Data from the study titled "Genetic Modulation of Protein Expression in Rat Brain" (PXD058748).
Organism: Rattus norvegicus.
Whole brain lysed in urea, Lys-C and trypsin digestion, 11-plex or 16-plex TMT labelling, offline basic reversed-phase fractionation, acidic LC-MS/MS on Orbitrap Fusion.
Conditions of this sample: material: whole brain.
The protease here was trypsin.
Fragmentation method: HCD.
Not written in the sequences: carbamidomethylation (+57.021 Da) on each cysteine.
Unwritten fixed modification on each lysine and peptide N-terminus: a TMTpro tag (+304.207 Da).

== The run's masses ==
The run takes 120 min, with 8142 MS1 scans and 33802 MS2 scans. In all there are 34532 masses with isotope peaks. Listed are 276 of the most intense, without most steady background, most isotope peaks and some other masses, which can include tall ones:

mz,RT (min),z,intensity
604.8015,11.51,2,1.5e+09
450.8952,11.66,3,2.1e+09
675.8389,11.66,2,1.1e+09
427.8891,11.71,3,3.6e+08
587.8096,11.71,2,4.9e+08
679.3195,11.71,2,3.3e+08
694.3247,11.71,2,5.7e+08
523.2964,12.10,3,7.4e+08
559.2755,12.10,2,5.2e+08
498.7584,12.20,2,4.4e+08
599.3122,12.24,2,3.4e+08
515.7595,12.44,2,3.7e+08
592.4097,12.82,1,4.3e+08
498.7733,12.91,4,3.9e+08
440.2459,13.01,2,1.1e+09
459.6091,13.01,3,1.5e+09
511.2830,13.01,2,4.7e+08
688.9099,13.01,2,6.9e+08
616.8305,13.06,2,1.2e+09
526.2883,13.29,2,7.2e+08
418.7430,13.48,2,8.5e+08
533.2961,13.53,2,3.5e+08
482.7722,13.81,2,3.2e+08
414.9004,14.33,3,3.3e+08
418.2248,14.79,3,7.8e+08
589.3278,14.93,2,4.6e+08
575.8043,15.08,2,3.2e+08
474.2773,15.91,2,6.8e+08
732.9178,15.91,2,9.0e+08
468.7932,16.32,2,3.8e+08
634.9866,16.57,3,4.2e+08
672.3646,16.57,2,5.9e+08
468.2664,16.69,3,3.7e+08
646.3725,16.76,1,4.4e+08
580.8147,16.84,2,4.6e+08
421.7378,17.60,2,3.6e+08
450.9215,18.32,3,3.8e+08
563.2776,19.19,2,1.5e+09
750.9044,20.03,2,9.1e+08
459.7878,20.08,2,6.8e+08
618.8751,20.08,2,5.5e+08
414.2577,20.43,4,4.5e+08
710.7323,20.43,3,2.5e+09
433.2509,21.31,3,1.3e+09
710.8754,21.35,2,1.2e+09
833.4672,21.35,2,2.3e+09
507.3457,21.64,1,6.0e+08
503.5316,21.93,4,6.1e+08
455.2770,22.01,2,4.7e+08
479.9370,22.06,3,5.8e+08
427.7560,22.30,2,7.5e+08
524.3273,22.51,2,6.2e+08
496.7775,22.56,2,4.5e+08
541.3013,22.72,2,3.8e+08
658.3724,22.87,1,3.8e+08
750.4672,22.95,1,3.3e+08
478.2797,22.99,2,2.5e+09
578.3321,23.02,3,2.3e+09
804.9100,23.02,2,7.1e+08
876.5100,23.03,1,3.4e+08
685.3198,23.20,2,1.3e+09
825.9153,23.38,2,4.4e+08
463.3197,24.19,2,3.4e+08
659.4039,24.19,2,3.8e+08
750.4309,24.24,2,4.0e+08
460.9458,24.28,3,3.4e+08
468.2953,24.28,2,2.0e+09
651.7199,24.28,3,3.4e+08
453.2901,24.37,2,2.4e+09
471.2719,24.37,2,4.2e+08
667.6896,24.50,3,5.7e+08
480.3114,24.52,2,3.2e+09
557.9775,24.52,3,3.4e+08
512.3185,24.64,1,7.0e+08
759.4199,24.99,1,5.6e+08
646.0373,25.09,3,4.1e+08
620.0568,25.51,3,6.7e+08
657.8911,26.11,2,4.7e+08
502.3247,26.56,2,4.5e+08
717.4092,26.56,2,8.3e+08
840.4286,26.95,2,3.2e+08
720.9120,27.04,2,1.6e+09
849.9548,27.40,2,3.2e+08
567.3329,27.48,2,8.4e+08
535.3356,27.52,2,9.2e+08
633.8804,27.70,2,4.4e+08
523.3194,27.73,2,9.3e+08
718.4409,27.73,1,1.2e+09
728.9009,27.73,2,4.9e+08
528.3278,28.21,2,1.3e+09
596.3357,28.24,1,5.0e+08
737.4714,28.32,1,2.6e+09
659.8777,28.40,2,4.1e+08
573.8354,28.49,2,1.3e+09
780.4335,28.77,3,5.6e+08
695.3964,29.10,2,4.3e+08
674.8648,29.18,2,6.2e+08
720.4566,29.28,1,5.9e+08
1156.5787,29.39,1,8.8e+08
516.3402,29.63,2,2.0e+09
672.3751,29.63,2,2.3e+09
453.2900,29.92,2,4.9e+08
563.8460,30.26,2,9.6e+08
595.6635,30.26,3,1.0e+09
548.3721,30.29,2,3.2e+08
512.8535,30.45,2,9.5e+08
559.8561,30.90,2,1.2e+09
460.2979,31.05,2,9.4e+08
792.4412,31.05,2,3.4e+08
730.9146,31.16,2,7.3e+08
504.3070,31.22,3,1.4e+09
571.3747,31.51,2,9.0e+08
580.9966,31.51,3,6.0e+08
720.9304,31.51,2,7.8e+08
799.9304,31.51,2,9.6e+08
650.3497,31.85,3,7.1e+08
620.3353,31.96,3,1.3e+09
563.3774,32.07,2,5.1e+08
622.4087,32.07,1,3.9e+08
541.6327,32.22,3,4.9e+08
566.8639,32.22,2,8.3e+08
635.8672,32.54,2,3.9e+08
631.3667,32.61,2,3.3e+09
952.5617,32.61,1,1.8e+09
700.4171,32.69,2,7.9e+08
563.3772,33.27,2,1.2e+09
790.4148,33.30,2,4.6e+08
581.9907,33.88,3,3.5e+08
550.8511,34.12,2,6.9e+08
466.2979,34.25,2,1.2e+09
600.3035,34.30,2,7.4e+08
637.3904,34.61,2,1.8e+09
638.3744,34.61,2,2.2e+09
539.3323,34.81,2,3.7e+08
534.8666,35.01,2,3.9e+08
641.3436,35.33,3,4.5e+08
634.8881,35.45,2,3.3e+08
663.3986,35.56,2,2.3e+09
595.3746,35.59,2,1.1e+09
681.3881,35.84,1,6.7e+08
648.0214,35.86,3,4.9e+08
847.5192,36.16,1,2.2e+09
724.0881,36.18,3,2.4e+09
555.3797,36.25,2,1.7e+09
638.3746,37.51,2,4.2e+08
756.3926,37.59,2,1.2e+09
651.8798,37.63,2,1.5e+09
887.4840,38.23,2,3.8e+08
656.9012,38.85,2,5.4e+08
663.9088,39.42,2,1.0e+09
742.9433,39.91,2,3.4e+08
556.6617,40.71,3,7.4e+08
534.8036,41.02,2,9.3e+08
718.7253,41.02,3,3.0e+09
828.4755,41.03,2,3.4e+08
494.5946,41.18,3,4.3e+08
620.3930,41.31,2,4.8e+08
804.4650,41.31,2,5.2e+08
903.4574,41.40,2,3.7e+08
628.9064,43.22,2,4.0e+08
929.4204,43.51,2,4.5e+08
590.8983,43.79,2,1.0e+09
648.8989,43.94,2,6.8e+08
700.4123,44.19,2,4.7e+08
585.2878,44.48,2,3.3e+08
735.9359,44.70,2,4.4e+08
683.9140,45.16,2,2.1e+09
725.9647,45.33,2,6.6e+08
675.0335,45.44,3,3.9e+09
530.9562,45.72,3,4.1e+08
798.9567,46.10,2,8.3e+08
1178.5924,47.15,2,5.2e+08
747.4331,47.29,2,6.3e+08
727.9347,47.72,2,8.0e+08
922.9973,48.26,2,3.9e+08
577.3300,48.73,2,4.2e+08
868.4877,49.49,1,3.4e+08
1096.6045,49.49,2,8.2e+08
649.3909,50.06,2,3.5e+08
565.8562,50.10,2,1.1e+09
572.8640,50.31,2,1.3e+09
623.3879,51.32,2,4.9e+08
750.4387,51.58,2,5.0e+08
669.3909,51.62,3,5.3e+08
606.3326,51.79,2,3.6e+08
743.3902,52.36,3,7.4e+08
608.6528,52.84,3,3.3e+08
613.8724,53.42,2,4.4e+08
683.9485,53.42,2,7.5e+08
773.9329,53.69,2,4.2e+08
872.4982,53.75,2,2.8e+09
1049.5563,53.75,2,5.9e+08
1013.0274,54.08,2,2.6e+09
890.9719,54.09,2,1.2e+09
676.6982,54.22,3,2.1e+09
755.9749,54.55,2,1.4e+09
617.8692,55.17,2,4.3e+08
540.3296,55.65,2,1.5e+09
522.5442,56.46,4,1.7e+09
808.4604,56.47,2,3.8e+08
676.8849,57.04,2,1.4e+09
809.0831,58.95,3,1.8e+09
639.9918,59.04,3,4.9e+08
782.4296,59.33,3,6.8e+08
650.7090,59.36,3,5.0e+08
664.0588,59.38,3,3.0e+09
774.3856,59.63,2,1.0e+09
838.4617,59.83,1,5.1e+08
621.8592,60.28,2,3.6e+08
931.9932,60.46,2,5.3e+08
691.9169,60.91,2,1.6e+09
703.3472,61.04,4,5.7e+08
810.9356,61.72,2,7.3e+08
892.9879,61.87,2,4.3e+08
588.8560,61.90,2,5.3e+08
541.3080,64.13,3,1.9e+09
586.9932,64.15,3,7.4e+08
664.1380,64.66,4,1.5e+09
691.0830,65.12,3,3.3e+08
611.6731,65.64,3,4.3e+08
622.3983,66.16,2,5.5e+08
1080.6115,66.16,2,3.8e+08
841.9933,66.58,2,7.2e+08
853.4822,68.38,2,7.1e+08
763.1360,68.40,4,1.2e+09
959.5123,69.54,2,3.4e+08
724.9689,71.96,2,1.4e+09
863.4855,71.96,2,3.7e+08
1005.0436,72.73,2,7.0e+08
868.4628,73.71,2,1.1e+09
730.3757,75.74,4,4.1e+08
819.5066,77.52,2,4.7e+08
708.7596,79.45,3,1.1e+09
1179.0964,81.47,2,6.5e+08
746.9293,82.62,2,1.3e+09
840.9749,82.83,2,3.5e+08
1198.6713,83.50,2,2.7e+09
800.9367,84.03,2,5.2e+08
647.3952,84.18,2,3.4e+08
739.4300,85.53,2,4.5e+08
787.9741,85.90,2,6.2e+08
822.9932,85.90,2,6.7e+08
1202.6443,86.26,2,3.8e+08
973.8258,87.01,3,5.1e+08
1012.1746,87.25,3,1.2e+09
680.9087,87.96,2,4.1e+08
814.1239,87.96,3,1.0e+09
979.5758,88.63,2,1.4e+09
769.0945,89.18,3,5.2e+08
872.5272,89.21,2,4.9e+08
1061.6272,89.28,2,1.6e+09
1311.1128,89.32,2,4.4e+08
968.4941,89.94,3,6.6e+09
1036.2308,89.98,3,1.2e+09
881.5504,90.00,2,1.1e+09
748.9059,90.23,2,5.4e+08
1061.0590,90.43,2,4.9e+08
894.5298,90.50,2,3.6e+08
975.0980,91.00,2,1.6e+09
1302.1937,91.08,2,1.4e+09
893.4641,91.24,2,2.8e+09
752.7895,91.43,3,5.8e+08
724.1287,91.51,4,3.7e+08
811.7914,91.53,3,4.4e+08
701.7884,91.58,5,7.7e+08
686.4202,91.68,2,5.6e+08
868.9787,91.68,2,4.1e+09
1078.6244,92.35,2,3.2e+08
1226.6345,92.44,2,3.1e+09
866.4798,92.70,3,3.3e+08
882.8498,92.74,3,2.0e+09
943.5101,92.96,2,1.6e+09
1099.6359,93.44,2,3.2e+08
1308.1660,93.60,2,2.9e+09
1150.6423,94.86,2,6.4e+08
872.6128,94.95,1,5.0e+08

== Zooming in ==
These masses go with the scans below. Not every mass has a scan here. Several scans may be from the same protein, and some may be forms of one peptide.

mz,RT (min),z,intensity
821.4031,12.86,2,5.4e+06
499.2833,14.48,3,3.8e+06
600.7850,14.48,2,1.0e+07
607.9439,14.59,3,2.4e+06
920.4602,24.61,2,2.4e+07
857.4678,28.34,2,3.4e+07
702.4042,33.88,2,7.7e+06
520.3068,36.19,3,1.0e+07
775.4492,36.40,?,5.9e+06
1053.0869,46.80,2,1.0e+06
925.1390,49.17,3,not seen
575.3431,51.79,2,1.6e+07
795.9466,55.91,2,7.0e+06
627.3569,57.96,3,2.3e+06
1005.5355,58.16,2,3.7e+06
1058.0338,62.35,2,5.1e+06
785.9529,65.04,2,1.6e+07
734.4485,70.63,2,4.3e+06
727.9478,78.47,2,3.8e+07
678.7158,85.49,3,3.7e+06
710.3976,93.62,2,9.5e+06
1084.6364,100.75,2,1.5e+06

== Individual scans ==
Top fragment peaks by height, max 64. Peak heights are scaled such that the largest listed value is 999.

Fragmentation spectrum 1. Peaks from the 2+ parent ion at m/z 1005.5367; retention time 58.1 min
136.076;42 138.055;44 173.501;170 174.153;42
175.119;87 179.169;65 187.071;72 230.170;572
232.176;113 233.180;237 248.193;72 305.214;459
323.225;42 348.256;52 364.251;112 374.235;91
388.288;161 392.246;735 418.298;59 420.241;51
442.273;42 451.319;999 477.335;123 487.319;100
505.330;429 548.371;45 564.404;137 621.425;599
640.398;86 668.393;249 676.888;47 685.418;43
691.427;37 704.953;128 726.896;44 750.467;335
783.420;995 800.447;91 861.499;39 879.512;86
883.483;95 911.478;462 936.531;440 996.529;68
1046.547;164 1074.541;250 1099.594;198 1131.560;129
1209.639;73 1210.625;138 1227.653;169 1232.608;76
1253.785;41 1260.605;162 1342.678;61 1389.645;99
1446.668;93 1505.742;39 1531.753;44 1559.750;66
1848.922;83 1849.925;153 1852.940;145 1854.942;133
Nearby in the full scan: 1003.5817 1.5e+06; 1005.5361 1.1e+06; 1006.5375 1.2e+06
Fragment assignments:
  136.076 imm Y
  187.071 int(GE)
  305.214 cleaved tag
  364.251 a1
  392.246 b1
  451.319 y1
  477.335 a2
  487.319 b2-H2O
  505.330 b2
  564.404 y2
  621.425 y3
  640.398 a3
  668.393 b3
  750.467 y4
  783.420 b4
  861.499 y5-H2O
  879.512 y5
  883.483 a5
  911.478 b5
  936.531 y6
  996.529 precursor-H2O^2+
  1046.547 a6
  1074.541 b6
  1099.594 y7
  1131.560 b7
  1209.639 y8-H2O
  1210.625 y8-NH3
  1227.653 y8
  1232.608 a8
  1260.605 b8
  1342.678 y9
  1389.645 b9
  1446.668 b10
  1505.742 y10
  1531.753 a11
  1559.750 b11
Assignment: SLYDQYGEEGLK [confident]
From: a variant or close relative of DnaJ homolog subfamily B member 11 (Dnajb11, Q6TUG0)

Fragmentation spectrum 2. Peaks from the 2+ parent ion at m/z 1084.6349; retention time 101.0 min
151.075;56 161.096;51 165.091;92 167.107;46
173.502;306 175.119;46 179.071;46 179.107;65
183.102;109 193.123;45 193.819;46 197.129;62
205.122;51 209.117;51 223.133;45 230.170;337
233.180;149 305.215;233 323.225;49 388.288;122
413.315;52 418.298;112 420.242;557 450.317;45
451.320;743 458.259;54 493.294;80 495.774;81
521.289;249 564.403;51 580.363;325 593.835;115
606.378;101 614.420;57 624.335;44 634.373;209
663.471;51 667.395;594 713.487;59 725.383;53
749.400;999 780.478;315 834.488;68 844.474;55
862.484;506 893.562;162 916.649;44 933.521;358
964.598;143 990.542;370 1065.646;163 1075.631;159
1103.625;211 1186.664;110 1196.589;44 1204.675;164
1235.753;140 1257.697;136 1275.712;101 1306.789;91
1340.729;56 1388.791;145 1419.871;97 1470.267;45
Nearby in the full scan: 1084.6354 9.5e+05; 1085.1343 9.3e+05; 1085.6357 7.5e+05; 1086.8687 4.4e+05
Fragment assignments:
  305.215 cleaved tag
  420.242 b1
  451.320 y1
  493.294 a2
  521.289 b2
  580.363 y2
  606.378 a3
  634.373 b3
  667.395 y3
  749.400 b4
  780.478 y4
  834.488 a5
  844.474 b5-H2O
  862.484 b5
  893.562 y5
  933.521 b6
  964.598 y6
  990.542 b7
  1065.646 y7
  1075.631 precursor-H2O^2+
  1103.625 b8
  1186.664 b9-H2O
  1204.675 b9
  1235.753 y9
  1257.697 b10-H2O
  1275.712 b10
  1306.789 y10
  1388.791 b11
  1419.871 y11
Assignment: DTLDLAGLTALLSEK [confident]
From: CST complex subunit STN1 (Stn1, Q6AYD2)

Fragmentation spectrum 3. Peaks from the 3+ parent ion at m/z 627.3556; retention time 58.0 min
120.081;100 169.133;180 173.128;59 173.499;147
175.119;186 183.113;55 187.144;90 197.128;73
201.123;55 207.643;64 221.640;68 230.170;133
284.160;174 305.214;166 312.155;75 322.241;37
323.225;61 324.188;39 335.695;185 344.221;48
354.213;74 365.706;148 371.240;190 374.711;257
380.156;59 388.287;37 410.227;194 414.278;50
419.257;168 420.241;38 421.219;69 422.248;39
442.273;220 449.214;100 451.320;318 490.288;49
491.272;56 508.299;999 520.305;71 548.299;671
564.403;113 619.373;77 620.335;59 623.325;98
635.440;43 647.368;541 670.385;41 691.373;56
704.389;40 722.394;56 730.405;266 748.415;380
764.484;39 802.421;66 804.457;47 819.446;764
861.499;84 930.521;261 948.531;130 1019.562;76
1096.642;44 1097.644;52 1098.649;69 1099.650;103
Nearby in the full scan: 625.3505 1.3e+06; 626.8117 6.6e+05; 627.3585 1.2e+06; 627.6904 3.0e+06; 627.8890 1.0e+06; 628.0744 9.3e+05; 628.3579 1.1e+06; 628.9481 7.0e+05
Fragment assignments:
  169.133 int(PV-CO)
  173.128 int(VT-CO)
  175.119 y1
  183.113 int(VT-H2O)
  197.128 int(PV)
  201.123 int(VT)
  305.214 cleaved tag
  312.155 int(PVD)
  354.213 y3-NH3
  371.240 y3
  410.227 y7^2+
  419.257 b1
  449.214 int(PVDH)
  490.288 y4-H2O
  491.272 y4-NH3
  508.299 y4
  520.305 a2
  548.299 b2
  619.373 a3
  623.325 y5
  647.368 b3
  704.389 y6-H2O
  722.394 y6
  730.405 b4-H2O
  748.415 b4
  802.421 y7-NH3
  819.446 y7
  861.499 b5
  930.521 b6-H2O
  948.531 b6
  1019.562 y9
Assignment: NEVTLSIPVDHPVR [confident]
From: Voltage-gated delayed rectifier potassium channel KCNH5 (Kcnh5, Q9EPI9)

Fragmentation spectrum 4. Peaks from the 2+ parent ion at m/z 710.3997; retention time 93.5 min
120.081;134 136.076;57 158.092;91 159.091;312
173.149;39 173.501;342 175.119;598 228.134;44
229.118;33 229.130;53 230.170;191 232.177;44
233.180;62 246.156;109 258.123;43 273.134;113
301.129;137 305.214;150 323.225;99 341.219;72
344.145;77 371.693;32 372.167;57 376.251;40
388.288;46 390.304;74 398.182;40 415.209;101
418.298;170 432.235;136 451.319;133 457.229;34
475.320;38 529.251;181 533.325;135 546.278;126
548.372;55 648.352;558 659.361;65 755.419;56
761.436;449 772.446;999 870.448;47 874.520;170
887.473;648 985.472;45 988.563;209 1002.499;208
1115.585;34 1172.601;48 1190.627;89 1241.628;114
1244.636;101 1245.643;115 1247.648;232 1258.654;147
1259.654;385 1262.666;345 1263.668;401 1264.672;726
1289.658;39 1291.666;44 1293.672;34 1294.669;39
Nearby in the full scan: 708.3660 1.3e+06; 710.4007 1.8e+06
Fragment assignments:
  158.092 y1-NH3
  159.091 imm W
  175.119 y1
  228.134 int(IN)
  229.118 int(DL)
  229.130 y2-NH3
  246.156 y2
  258.123 int(WA)
  273.134 int(NW-CO)
  301.129 int(NW)
  305.214 cleaved tag
  341.219 int(LIN)
  344.145 int(DDL)
  372.167 int(NWA)
  390.304 a1
  415.209 y3-NH3
  418.298 b1
  432.235 y3
  457.229 int(DDLI)
  529.251 y4-NH3
  533.325 b2
  546.278 y4
  648.352 b3
  659.361 y5
  755.419 y6-NH3
  761.436 b4
  772.446 y6
  870.448 y7-NH3
  874.520 b5
  887.473 y7
  985.472 y8-NH3
  988.563 b6
  1002.499 y8
Assignment: LDDLINWAR [confident]
From: NADH dehydrogenase [ubiquinone] iron-sulfur protein 7, mitochondrial (Ndufs7, F7ELE5)

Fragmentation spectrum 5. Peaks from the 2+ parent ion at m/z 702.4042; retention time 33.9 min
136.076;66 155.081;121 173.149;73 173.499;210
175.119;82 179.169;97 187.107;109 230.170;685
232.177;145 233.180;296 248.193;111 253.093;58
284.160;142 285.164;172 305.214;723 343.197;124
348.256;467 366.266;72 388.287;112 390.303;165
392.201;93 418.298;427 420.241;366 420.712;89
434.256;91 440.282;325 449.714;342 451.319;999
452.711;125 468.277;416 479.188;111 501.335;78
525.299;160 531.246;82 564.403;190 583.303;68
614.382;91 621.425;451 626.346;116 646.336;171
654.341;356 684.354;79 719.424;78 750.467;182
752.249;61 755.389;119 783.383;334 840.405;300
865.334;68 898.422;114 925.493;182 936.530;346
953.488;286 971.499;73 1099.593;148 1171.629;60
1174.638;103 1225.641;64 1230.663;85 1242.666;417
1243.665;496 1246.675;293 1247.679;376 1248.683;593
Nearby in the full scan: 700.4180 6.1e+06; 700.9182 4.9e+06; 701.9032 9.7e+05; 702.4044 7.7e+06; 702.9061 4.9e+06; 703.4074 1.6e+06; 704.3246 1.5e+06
Against scan 1, the neutral mass is about 606.27 Da lighter. Shared peaks include that scan's y1, y2, y3, y4 and y6. Shifted by that mass: that scan's b6 to 468.277 (b1 here), b7 to 525.299 (b2 here), b8 to 654.341 (b3 here), b9 to 783.383 (b4 here), b10 to 840.405 (b5 here).
Fragment assignments:
  136.076 imm Y
  305.214 cleaved tag
  440.282 a1
  451.319 y1
  468.277 b1
  525.299 b2
  564.403 y2
  621.425 y3
  626.346 a3
  654.341 b3
  750.467 y4
  755.389 a4
  783.383 b4
  840.405 b5
  925.493 a6
  936.530 y6
  953.488 b6
Assignment: YGEEGLK [confident]
From: DnaJ homolog subfamily B member 11 (Dnajb11, Q6TUG0)

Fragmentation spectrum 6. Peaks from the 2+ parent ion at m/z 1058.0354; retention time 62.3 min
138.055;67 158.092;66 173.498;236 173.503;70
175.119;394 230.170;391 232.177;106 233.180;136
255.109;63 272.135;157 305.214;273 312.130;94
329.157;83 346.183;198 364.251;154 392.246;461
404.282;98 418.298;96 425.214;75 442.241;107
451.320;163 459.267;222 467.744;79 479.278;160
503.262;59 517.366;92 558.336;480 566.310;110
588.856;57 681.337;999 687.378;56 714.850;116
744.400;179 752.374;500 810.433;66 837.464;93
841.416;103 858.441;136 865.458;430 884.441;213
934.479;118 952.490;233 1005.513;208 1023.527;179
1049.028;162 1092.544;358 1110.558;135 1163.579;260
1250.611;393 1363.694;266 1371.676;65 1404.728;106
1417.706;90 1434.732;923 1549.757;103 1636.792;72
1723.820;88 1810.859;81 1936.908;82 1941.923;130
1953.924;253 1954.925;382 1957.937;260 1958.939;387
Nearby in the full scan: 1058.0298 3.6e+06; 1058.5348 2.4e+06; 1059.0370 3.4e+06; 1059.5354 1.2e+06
Fragment assignments:
  158.092 y1-NH3
  175.119 y1
  272.135 y2-NH3
  305.214 cleaved tag
  329.157 y3-NH3
  346.183 y3
  364.251 a1
  392.246 b1
  442.241 y4-NH3
  459.267 y4
  479.278 b2
  503.262 y9^2+
  558.336 y5
  566.310 b3
  681.337 b4
  687.378 y6
  744.400 y7
  752.374 b5
  837.464 a6
  841.416 y8-NH3
  858.441 y8
  865.458 b6
  934.479 b7-H2O
  952.490 b7
  1005.513 y9
  1023.527 b8
  1049.028 precursor-H2O^2+
  1092.544 y10
  1110.558 b9
  1163.579 y11
  1250.611 y12
  1363.694 y13
  1371.676 b11
  1417.706 y14-NH3
  1434.732 y14
  1549.757 y15
  1636.792 y16
  1723.820 y17
Assignment: SSSDALSASFNGEVLGNR [confident]
From: Rho GTPase activating protein 32 (Arhgap32, A0ABK0LN08)

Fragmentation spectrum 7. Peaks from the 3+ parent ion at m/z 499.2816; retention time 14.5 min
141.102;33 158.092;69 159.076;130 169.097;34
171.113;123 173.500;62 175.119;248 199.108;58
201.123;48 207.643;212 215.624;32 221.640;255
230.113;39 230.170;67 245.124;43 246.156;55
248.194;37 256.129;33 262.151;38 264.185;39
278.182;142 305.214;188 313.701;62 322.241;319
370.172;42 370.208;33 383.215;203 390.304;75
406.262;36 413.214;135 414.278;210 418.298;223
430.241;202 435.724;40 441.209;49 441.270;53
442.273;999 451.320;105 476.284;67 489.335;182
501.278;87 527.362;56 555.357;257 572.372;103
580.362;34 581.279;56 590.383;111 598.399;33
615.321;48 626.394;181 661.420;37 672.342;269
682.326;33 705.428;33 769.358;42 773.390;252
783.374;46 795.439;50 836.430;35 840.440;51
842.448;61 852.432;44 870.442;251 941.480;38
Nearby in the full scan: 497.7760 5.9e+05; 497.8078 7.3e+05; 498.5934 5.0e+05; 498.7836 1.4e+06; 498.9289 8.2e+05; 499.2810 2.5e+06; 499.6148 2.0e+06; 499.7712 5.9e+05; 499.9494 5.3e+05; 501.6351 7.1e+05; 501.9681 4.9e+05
Fragment assignments:
  141.102 int(AP-CO)
  158.092 y1-NH3
  159.076 int(TG)
  169.097 int(AP)
  171.113 int(PT-CO)
  175.119 y1
  199.108 int(PT)
  215.624 y4^2+
  221.640 b1^2+
  245.124 y2-NH3
  256.129 int(PTG)
  262.151 y2
  278.182 b2^2+
  305.214 cleaved tag
  313.701 b3^2+
  370.172 int(PTGN)
  413.214 y4-NH3
  414.278 a1
  430.241 y4
  435.724 y9^2+
  441.209 int(PTGNA)
  442.273 b1
  501.278 y5
  527.362 a2
  555.357 b2
  598.399 a3
  615.321 y6
  626.394 b3
  672.342 y7
  773.390 y8
  852.432 y9-H2O
  870.442 y9
  941.480 y10
Assignment: HLAPTGNAPASR [confident]
From: Polyadenylate-binding protein (Pabpc4, G3V9N0)

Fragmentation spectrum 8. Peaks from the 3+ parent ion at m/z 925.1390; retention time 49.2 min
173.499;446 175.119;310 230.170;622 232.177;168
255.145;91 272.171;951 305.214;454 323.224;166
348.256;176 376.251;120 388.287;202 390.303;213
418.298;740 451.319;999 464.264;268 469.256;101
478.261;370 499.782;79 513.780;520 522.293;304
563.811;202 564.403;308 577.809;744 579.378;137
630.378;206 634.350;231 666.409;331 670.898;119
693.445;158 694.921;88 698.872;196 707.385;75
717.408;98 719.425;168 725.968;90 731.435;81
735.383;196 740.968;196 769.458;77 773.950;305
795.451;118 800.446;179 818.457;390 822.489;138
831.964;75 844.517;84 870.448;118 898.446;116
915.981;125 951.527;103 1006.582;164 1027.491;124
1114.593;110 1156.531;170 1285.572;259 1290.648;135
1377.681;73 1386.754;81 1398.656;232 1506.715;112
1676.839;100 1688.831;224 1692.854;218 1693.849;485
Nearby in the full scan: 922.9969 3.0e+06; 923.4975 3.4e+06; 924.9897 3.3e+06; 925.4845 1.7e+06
Fragment assignments:
  305.214 cleaved tag
  390.303 a1
  418.298 b1
  451.319 y1
  469.256 b6-H2O^2+
  478.261 b6^2+
  513.780 b7^2+
  577.809 b8^2+
  579.378 y2
  630.378 b3
  634.350 b9^2+
  666.409 y3
  698.872 b10^2+
  717.408 b4
  795.451 y4
  800.446 b5-H2O
  818.457 b5
  1290.648 y9
  1377.681 y10
  1506.715 y11
Assignment: IPDSTHAQLESSSSSFESQK [confident]
From: Regulating synaptic membrane exocytosis protein 2 (Rims2, Q9JIS1)

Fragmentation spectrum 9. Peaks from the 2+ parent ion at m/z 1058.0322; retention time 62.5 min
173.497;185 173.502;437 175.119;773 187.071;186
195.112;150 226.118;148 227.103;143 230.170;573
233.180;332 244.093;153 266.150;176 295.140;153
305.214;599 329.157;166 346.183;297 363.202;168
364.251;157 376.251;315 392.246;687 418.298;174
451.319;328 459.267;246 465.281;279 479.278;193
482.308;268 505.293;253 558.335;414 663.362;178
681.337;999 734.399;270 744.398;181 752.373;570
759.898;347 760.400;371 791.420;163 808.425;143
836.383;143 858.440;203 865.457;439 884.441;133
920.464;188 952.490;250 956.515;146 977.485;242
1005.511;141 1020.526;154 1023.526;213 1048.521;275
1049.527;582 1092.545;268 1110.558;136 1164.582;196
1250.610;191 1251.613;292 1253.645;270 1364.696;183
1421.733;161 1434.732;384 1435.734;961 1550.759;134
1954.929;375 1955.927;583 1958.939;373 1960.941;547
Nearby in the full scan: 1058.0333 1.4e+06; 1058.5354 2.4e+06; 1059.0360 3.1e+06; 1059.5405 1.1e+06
Same precursor as scan 6 and at about the same time. Recurring here: scan 6's y4, y5, y7, y8, y9, y10, y12 and y14.
Fragment assignments:
  175.119 y1
  305.214 cleaved tag
  329.157 y3-NH3
  346.183 y3
  364.251 a1
  392.246 b1
  459.267 y4
  479.278 b2
  558.335 y5
  681.337 b4
  744.398 y7
  752.373 b5
  858.440 y8
  865.457 b6
  952.490 b7
  1005.511 y9
  1023.526 b8
  1049.527 precursor-NH3^2+
  1092.545 y10
  1110.558 b9
  1250.610 y12
  1251.613 y12 isotope
  1434.732 y14
Assignment: SSSDALSASFNGEVLGNR [confident]
From: Rho GTPase activating protein 32 (Arhgap32, A0ABK0LN08)

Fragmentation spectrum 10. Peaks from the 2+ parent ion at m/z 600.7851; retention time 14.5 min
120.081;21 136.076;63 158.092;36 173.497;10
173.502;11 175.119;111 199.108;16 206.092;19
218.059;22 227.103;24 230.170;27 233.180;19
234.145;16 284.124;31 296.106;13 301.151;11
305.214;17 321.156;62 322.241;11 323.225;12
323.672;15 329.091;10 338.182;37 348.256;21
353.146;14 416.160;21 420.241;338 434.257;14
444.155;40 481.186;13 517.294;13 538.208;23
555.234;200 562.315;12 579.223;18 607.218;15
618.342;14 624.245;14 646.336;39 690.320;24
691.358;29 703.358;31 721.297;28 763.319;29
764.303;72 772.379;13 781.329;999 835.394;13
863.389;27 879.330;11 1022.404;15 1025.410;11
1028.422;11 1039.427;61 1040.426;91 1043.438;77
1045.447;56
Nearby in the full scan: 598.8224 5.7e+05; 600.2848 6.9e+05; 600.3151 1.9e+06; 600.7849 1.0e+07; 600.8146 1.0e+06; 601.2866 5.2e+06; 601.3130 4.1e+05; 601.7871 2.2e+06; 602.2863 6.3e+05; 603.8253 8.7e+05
Fragment assignments:
  136.076 imm Y
  158.092 y1-NH3
  175.119 y1
  199.108 int(PE-CO)
  218.059 int(GC)
  227.103 int(PE)
  284.124 int(PEG)
  305.214 cleaved tag
  321.156 y2-NH3
  338.182 y2
  420.241 b1
  444.155 int(PEGC)
  481.186 y3-NH3
  517.294 b2
  538.208 y4-NH3
  555.234 y4
  607.218 int(PEGCY)
  618.342 a3
  646.336 b3
  703.358 b4
  763.319 y6-H2O
  764.303 y6-NH3
  781.329 y6
  835.394 a5
  863.389 b5
Assignment: DPEGCYR [confident]
From: Cytochrome c oxidase assembly factor 7 (Coa7, A6JYU7)

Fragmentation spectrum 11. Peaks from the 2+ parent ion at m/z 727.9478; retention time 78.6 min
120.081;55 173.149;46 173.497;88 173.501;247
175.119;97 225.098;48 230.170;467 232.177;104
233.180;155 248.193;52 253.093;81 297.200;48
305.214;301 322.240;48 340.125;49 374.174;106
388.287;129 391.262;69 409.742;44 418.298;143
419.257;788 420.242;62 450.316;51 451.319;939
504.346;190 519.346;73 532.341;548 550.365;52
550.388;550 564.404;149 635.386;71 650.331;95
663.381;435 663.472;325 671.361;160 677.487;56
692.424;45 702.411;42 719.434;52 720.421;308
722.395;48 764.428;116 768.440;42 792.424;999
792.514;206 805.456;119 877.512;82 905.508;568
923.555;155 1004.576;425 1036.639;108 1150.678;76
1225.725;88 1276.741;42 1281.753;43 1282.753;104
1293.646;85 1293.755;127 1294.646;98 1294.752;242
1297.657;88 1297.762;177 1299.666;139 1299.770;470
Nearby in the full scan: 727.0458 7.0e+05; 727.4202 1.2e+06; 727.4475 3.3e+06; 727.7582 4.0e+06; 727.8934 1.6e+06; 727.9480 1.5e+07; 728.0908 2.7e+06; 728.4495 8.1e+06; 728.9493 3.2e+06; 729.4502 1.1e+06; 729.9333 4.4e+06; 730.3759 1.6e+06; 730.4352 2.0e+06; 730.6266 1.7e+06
Fragment assignments:
  305.214 cleaved tag
  374.174 int(LME)
  391.262 a1
  419.257 b1
  451.319 y1
  504.346 a2
  532.341 b2
  550.388 y2
  635.386 a3
  663.381 b3
  663.472 y3
  719.434 precursor-NH3^2+
  764.428 a4
  792.424 b4
  792.514 y4
  877.512 a5
  905.508 b5
  923.555 y5
  1004.576 b6
  1036.639 y6
Assignment: NLMEIVK [confident]
From: AP-3 complex subunit delta-1 (Ap3d1, F7F0K5)

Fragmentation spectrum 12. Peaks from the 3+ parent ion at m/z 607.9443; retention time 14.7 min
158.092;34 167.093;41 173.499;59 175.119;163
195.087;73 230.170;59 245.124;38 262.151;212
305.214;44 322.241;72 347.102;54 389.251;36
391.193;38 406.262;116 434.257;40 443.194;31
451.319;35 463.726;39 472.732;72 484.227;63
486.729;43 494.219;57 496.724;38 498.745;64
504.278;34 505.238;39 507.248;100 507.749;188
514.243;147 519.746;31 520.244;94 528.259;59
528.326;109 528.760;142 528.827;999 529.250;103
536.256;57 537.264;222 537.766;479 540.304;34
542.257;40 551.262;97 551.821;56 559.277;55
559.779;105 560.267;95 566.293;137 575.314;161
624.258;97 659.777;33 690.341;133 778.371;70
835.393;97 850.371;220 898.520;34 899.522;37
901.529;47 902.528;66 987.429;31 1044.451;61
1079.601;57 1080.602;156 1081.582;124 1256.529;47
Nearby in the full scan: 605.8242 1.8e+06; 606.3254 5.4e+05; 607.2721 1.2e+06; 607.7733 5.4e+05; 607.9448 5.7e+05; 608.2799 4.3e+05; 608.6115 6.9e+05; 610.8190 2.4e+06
Fragment assignments:
  158.092 y1-NH3
  175.119 y1
  245.124 y2-NH3
  262.151 y2
  305.214 cleaved tag
  347.102 int(CDA)
  391.193 y3
  406.262 b1
  486.729 b6^2+
  494.219 y8^2+
  504.278 y4
  566.293 b2
  575.314 y5
  624.258 b8^2+
  659.777 b9^2+
  690.341 y6
  778.371 b4
  835.393 b5
  850.371 y7
  987.429 y8
  1044.451 y9
  1256.529 y11
Assignment: TCPDGHCDALESR [confident]
From: Proto-oncogene tyrosine-protein kinase receptor Ret (Ret, G3V9H8)

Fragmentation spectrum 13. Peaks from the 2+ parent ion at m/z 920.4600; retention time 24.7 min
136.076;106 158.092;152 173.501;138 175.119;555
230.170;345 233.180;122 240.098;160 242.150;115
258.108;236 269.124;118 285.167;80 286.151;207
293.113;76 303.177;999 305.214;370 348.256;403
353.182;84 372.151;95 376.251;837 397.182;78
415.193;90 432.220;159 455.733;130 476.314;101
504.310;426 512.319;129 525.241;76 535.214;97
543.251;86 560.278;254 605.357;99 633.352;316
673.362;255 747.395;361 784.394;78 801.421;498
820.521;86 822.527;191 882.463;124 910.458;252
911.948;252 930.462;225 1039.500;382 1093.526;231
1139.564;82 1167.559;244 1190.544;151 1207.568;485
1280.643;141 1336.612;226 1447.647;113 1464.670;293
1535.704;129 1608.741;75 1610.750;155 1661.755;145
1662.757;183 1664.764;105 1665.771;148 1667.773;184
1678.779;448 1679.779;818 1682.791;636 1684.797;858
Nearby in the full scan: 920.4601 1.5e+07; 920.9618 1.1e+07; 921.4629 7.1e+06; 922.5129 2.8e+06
Fragment assignments:
  136.076 imm Y
  158.092 y1-NH3
  175.119 y1
  240.098 int(QE-H2O)
  242.150 int(QL)
  258.108 int(QE)
  285.167 y2-H2O
  286.151 y2-NH3
  293.113 int(YE)
  303.177 y2
  305.214 cleaved tag
  348.256 a1
  372.151 int(QEN)
  376.251 b1
  415.193 y3-NH3
  432.220 y3
  476.314 a2
  504.310 b2
  535.214 int(QENY)
  543.251 y4-NH3
  560.278 y4
  605.357 a3
  633.352 b3
  673.362 y5
  747.395 b4
  784.394 y6-NH3
  801.421 y6
  882.463 a5
  910.458 b5
  911.948 precursor-NH3^2+
  930.462 y7
  1039.500 b6
  1093.526 y8
  1139.564 a7
  1167.559 b7
  1190.544 y9-NH3
  1207.568 y9
  1280.643 b8
  1336.612 y10
  1447.647 y11-NH3
  1464.670 y11
Assignment: AQENYEQLQEQR [confident]
From: Coiled-coil domain containing 177 (Ccdc177, D4A8V2)

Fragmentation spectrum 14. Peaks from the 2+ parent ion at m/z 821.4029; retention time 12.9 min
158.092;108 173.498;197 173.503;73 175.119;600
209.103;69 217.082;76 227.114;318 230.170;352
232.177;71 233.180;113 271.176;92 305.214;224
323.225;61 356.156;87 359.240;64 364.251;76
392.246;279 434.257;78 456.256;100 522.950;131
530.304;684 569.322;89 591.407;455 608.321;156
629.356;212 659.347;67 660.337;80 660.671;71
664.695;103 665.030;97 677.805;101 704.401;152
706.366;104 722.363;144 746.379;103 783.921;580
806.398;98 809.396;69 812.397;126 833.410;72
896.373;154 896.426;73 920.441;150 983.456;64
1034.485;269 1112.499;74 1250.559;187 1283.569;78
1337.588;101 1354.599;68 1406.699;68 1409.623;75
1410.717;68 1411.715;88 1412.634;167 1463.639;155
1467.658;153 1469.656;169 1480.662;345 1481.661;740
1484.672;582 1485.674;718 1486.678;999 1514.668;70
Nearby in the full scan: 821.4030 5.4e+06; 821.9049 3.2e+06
Fragment assignments:
  158.092 y1-NH3
  175.119 y1
  271.176 y2-NH3
  305.214 cleaved tag
  359.240 y3
  364.251 a1
  392.246 b1
  456.256 y4-NH3
  530.304 y5
  608.321 b3
  659.347 y6
  722.363 b4
  746.379 y7
  809.396 b5
  812.397 precursor-H2O^2+
  833.410 y8
  896.426 b6
  920.441 y9
  983.456 b7
  1034.485 y10
  1112.499 b8
  1250.559 y12
  1283.569 b10
  1337.588 b11-NH3
  1354.599 b11
Assignment: SSENSSSEGNALR [confident]
From: Guanine nucleotide exchange factor DBS (Mcf2l, Q63406)

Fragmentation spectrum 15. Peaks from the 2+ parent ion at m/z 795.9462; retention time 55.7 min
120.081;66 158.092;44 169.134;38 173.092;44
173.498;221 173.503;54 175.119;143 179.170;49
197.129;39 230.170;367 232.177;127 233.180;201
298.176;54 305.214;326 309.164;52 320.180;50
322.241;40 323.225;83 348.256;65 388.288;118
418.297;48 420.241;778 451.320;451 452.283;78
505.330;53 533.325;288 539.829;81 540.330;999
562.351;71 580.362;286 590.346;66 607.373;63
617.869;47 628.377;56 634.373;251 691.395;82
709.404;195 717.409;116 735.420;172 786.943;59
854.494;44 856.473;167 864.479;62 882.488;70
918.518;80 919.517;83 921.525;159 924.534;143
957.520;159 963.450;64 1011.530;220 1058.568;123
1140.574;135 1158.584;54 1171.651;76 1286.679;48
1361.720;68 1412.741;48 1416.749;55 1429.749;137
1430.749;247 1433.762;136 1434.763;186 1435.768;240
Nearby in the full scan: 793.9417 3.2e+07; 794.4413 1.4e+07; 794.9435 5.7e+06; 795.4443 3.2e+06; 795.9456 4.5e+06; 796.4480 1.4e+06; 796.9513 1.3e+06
Fragment assignments:
  120.081 imm F
  305.214 cleaved tag
  420.241 b1
  451.320 y1
  505.330 a2
  533.325 b2
  562.351 y2-H2O
  580.362 y2
  634.373 b3
  691.395 y3-H2O
  709.404 y3
  717.409 b4-H2O
  735.420 b4
  786.943 precursor-H2O^2+
  854.494 a5
  856.473 y4
  864.479 b5-H2O
  882.488 b5
  957.520 y5
  1011.530 b6
  1058.568 y6
  1140.574 b7
  1171.651 y7
Assignment: DLTTFEEK [confident]
From: Guanine nucleotide exchange factor DBS (Mcf2l, Q63406)

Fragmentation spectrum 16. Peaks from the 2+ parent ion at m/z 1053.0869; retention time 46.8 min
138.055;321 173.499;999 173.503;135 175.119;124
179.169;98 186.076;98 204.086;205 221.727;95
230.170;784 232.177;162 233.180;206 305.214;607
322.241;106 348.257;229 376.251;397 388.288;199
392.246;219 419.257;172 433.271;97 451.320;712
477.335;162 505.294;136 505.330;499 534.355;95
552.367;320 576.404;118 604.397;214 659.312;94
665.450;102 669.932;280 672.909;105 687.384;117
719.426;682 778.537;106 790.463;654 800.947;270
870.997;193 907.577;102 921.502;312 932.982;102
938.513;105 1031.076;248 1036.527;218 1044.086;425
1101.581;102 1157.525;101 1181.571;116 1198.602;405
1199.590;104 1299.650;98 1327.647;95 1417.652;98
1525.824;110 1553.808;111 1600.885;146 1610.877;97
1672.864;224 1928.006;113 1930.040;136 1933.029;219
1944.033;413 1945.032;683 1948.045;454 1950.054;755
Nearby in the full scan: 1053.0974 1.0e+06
Fragment assignments:
  305.214 cleaved tag
  348.257 a1
  376.251 b1
  451.320 y1
  505.294 b2
  534.355 y2-H2O
  552.367 y2
  665.450 y3
  778.537 y4
  800.947 y11^2+
  907.577 y5
  1044.086 precursor-H2O^2+
  1181.571 b8-NH3
  1198.602 b8
  1299.650 a9
  1327.647 b9
  1525.824 a11
  1553.808 b11
  1600.885 y11
Assignment: AEGTTYRDELLTK [confident]
From: AP-3 complex subunit delta-1 (Ap3d1, F7F0K5)

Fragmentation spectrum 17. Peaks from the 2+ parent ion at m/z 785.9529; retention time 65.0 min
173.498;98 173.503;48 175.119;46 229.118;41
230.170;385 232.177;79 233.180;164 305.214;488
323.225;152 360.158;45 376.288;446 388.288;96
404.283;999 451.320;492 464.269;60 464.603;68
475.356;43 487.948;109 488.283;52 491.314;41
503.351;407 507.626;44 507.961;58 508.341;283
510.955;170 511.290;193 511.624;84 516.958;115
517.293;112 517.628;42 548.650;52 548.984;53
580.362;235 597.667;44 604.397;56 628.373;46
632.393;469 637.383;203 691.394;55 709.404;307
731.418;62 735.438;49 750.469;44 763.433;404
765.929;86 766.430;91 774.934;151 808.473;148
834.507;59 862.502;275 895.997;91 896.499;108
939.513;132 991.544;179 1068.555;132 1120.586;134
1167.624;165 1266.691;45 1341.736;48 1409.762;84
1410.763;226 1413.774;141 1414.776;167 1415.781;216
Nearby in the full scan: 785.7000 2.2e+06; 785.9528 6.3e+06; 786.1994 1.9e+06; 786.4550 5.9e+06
Fragment assignments:
  229.118 int(VE)
  305.214 cleaved tag
  360.158 int(VEM)
  376.288 a1
  404.283 b1
  451.320 y1
  475.356 a2
  503.351 b2
  580.362 y2
  604.397 a3
  632.393 b3
  691.394 y3-H2O
  709.404 y3
  735.438 a4
  763.433 b4
  808.473 y4
  834.507 a5
  862.502 b5
  939.513 y5
  991.544 b6
  1068.555 y6
  1120.586 b7
  1167.624 y7
Assignment: VVEMVEEK [confident]
From: La ribonucleoprotein 1, translational regulator (Larp1, A0A8I6GJC3)

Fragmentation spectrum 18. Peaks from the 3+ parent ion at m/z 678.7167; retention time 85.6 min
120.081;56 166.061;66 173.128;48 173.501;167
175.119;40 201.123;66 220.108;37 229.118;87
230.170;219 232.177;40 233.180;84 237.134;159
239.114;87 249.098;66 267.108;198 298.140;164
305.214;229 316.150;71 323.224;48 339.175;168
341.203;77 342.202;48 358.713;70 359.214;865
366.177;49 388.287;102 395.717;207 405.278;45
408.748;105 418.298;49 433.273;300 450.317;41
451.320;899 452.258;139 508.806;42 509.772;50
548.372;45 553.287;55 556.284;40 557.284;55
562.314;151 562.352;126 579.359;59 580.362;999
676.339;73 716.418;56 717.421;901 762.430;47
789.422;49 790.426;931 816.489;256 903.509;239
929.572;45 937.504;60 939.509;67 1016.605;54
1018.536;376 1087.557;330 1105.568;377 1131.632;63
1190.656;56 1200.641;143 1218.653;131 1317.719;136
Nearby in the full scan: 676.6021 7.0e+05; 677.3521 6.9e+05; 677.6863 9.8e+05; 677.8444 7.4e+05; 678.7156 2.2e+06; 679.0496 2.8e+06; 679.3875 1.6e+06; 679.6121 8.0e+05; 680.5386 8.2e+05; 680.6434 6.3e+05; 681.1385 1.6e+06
Fragment assignments:
  173.128 int(SL-CO)
  201.123 int(SL)
  229.118 int(DL)
  237.134 int(VH)
  239.114 int(HE-CO)
  249.098 int(HE-H2O)
  267.108 int(HE)
  298.140 int(LDS-H2O)
  305.214 cleaved tag
  316.150 int(LDS)
  342.202 int(DLL)
  359.214 y3^2+
  366.177 int(VHE)
  405.278 a1
  408.748 y4^2+
  433.273 b1
  451.320 y1
  508.806 y6^2+
  562.314 b2
  562.352 y2-H2O
  580.362 y2
  717.421 y3
  762.430 a4
  790.426 b4
  816.489 y4
  903.509 b5
  929.572 y5
  1016.605 y6
  1018.536 b6
  1087.557 b7-H2O
  1105.568 b7
  1131.632 y7
  1190.656 a8
  1200.641 b8-H2O
  1218.653 b8
  1317.719 b9
Assignment: QEDLLDSLVHEK [confident]
From: Transmembrane protein 179 (Tmem179, E9PU04)

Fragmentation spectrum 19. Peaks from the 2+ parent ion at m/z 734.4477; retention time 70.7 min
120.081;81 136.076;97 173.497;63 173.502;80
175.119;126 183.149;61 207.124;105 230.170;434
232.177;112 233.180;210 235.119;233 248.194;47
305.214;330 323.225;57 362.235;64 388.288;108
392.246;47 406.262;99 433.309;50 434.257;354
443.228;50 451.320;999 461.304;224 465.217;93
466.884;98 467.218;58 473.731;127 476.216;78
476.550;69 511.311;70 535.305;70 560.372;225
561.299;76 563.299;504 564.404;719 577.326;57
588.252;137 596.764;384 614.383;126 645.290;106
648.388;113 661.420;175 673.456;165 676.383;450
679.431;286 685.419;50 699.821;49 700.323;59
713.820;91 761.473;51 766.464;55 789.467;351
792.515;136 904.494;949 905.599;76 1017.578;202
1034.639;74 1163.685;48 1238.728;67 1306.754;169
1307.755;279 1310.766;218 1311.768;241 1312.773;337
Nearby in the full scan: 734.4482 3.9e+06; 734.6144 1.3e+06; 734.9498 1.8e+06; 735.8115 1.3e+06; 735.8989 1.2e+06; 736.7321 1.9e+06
Fragment assignments:
  305.214 cleaved tag
  406.262 a1
  433.309 y1-H2O
  434.257 b1
  451.320 y1
  535.305 a2
  563.299 b2
  564.404 y2
  648.388 a3
  661.420 y3-H2O
  676.383 b3
  679.431 y3
  761.473 a4
  789.467 b4
  792.515 y4
  904.494 b5
  905.599 y5
  1017.578 b6
  1034.639 y6
Assignment: EELLDIK [doubtful]; EELLDLK [doubtful]; EELIDLK [doubtful]
Leucine and isoleucine cannot be told apart here.
From: Xanthine dehydrogenase/oxidase (Xdh, P22985)

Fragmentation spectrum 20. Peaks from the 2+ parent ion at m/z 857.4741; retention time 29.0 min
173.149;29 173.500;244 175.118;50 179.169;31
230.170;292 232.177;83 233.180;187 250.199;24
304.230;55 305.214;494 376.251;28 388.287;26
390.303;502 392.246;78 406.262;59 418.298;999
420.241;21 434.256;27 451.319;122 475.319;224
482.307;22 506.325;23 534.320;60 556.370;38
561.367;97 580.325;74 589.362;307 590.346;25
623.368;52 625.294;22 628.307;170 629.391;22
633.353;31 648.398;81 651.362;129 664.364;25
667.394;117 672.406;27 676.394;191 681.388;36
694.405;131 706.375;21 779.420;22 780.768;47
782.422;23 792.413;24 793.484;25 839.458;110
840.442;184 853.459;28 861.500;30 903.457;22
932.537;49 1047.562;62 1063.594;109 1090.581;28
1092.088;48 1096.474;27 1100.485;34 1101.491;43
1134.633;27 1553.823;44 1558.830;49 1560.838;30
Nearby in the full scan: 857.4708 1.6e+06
Fragment assignments:
  305.214 cleaved tag
  392.246 b1
  451.319 y1
  580.325 b3
  623.368 a4
  633.353 b4-H2O
  651.362 b4
  667.394 y3
  782.422 y4
  853.459 y5
  861.500 b6
  932.537 b7
  1047.562 b8
  1063.594 y7
  1134.633 y8
Assignment: STSAPLADSEK [fairly confident]
From: Rho GTPase activating protein 32 (Arhgap32, A0ABK0LN08)

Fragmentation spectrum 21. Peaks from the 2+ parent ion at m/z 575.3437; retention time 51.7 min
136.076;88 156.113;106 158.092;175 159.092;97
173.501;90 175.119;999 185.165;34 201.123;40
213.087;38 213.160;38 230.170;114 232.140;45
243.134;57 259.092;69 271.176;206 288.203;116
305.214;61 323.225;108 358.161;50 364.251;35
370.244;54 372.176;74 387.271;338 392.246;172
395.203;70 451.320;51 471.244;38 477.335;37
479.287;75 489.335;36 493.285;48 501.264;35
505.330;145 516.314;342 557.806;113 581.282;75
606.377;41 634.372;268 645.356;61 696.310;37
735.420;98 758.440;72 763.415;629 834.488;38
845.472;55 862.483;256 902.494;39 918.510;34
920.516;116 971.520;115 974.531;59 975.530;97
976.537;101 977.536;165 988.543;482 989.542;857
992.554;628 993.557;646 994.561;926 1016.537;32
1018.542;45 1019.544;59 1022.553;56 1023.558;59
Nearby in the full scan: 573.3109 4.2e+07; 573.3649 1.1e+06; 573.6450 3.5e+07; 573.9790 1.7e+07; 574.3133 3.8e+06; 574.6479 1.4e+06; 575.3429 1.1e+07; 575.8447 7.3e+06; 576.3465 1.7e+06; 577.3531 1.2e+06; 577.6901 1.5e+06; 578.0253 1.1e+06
Fragment assignments:
  158.092 y1-NH3
  175.119 y1
  271.176 y2-NH3
  288.203 y2
  305.214 cleaved tag
  358.161 int(EEV)
  364.251 a1
  370.244 y3-NH3
  372.176 int(IEE)
  387.271 y3
  392.246 b1
  471.244 int(IEEV)
  477.335 a2
  505.330 b2
  516.314 y4
  606.377 a3
  634.372 b3
  645.356 y5
  735.420 a4
  758.440 y6
  763.415 b4
  834.488 a5
  862.483 b5
Assignment: SIEEVLR [tentative]; SLEEVLR [tentative]
Leucine and isoleucine cannot be told apart here.
From: Vacuolar protein sorting-associated protein 33A (Vps33a, Q63615)

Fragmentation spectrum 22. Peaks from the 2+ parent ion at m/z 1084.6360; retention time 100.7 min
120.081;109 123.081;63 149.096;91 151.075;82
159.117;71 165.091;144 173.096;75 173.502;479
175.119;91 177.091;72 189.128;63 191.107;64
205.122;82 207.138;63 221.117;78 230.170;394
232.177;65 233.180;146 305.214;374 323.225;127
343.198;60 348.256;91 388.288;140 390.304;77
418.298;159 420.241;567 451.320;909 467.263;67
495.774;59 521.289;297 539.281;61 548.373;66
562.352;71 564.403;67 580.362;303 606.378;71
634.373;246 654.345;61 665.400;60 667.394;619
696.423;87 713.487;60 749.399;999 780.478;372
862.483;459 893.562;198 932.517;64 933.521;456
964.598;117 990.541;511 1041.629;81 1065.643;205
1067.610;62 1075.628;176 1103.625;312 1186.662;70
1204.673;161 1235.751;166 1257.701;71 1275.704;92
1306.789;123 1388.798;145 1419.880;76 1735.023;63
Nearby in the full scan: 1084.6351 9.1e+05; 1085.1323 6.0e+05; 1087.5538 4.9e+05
The same precursor as scan 2 and at about the same time. Recurring here: that scan's y3, y4, y5, y6, y7, y9, y10 and y11.
Fragment assignments:
  305.214 cleaved tag
  343.198 int(AGLT)
  420.241 b1
  451.320 y1
  521.289 b2
  562.352 y2-H2O
  580.362 y2
  606.378 a3
  634.373 b3
  667.394 y3
  749.399 b4
  780.478 y4
  862.483 b5
  893.562 y5
  933.521 b6
  964.598 y6
  990.541 b7
  1065.643 y7
  1075.628 precursor-H2O^2+
  1103.625 b8
  1186.662 b9-H2O
  1204.673 b9
  1235.751 y9
  1257.701 b10-H2O
  1275.704 b10
  1306.789 y10
  1388.798 b11
  1419.880 y11
Assignment: DTLDLAGLTALLSEK [confident]
From: CST complex subunit STN1 (Stn1, Q6AYD2)

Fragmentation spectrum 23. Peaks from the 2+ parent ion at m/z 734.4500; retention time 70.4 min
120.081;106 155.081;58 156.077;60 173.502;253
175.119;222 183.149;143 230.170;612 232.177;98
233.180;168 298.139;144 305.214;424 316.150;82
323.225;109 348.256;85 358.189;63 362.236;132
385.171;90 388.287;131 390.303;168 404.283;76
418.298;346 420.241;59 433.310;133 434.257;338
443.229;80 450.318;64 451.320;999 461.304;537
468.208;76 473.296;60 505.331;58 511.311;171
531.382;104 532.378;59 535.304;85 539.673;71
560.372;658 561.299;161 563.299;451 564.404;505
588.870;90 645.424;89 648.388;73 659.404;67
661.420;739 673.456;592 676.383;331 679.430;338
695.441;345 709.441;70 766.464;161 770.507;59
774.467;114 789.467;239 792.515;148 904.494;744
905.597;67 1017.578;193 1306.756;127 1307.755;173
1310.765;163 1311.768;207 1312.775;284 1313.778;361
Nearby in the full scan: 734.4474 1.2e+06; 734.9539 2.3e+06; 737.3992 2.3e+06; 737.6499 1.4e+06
Fragment assignments:
  305.214 cleaved tag
  433.310 y1-H2O
  434.257 b1
  451.320 y1
  535.304 a2
  563.299 b2
  564.404 y2
  648.388 a3
  661.420 y3-H2O
  676.383 b3
  679.430 y3
  789.467 b4
  792.515 y4
  904.494 b5
  905.597 y5
  1017.578 b6
Assignment: EELLDIK [doubtful]; EELLDLK [doubtful]; EELIDLK [doubtful]
Leucine and isoleucine cannot be told apart here.
From: Xanthine dehydrogenase/oxidase (Xdh, P22985)

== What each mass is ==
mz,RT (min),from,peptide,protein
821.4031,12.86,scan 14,SSENSSSEGNALR,Mcf2l
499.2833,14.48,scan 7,HLAPTGNAPASR,Pabpc4
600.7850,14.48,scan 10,DPEGCYR,Coa7
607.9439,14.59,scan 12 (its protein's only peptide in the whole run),TCPDGHCDALESR,Ret (rests on one peptide)
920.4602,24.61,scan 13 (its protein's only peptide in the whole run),AQENYEQLQEQR,Ccdc177 (rests on one peptide)
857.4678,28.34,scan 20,STSAPLADSEK,Arhgap32
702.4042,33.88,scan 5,YGEEGLK,Dnajb11
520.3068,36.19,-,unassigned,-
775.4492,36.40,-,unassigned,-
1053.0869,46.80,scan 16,AEGTTYRDELLTK,Ap3d1
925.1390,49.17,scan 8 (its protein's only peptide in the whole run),IPDSTHAQLESSSSSFESQK,Rims2 (rests on one peptide)
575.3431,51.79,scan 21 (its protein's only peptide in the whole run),SIEEVLR (I or L uncertain),Vps33a (rests on one peptide)
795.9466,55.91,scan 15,DLTTFEEK,Mcf2l
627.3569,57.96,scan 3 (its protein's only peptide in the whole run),NEVTLSIPVDHPVR,Kcnh5 (rests on one peptide)
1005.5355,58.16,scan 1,SLYDQYGEEGLK,a variant or close relative of Dnajb11
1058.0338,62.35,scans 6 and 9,SSSDALSASFNGEVLGNR,Arhgap32
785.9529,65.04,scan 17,VVEMVEEK,Larp1
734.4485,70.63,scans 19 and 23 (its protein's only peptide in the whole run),EELLDIK (I or L uncertain),Xdh (rests on one peptide)
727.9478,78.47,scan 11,NLMEIVK,Ap3d1
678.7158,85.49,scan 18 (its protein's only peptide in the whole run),QEDLLDSLVHEK,Tmem179 (rests on one peptide)
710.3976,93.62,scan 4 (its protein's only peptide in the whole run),LDDLINWAR,Ndufs7 (rests on one peptide)
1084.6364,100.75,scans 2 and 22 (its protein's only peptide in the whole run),DTLDLAGLTALLSEK,Stn1 (rests on one peptide)

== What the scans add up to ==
- Scans 1 and 5: 2 peptides of DnaJ homolog subfamily B member 11 (Dnajb11, Q6TUG0) or of its close relatives.
- Scans 6, 9 and 20: 2 peptides of Rho GTPase activating protein 32 (Arhgap32, A0ABK0LN08). These scans cover residues 755-772 and 1191-1201 of its 2112 residues.
- Scans 11 and 16: 2 peptides of AP-3 complex subunit delta-1 (Ap3d1, F7F0K5). These scans cover residues 372-378 and 387-399 of its 1204 residues.
- Scans 14 and 15: 2 peptides of Guanine nucleotide exchange factor DBS (Mcf2l, Q63406). These scans cover residues 393-400 and 588-600 of its 1149 residues.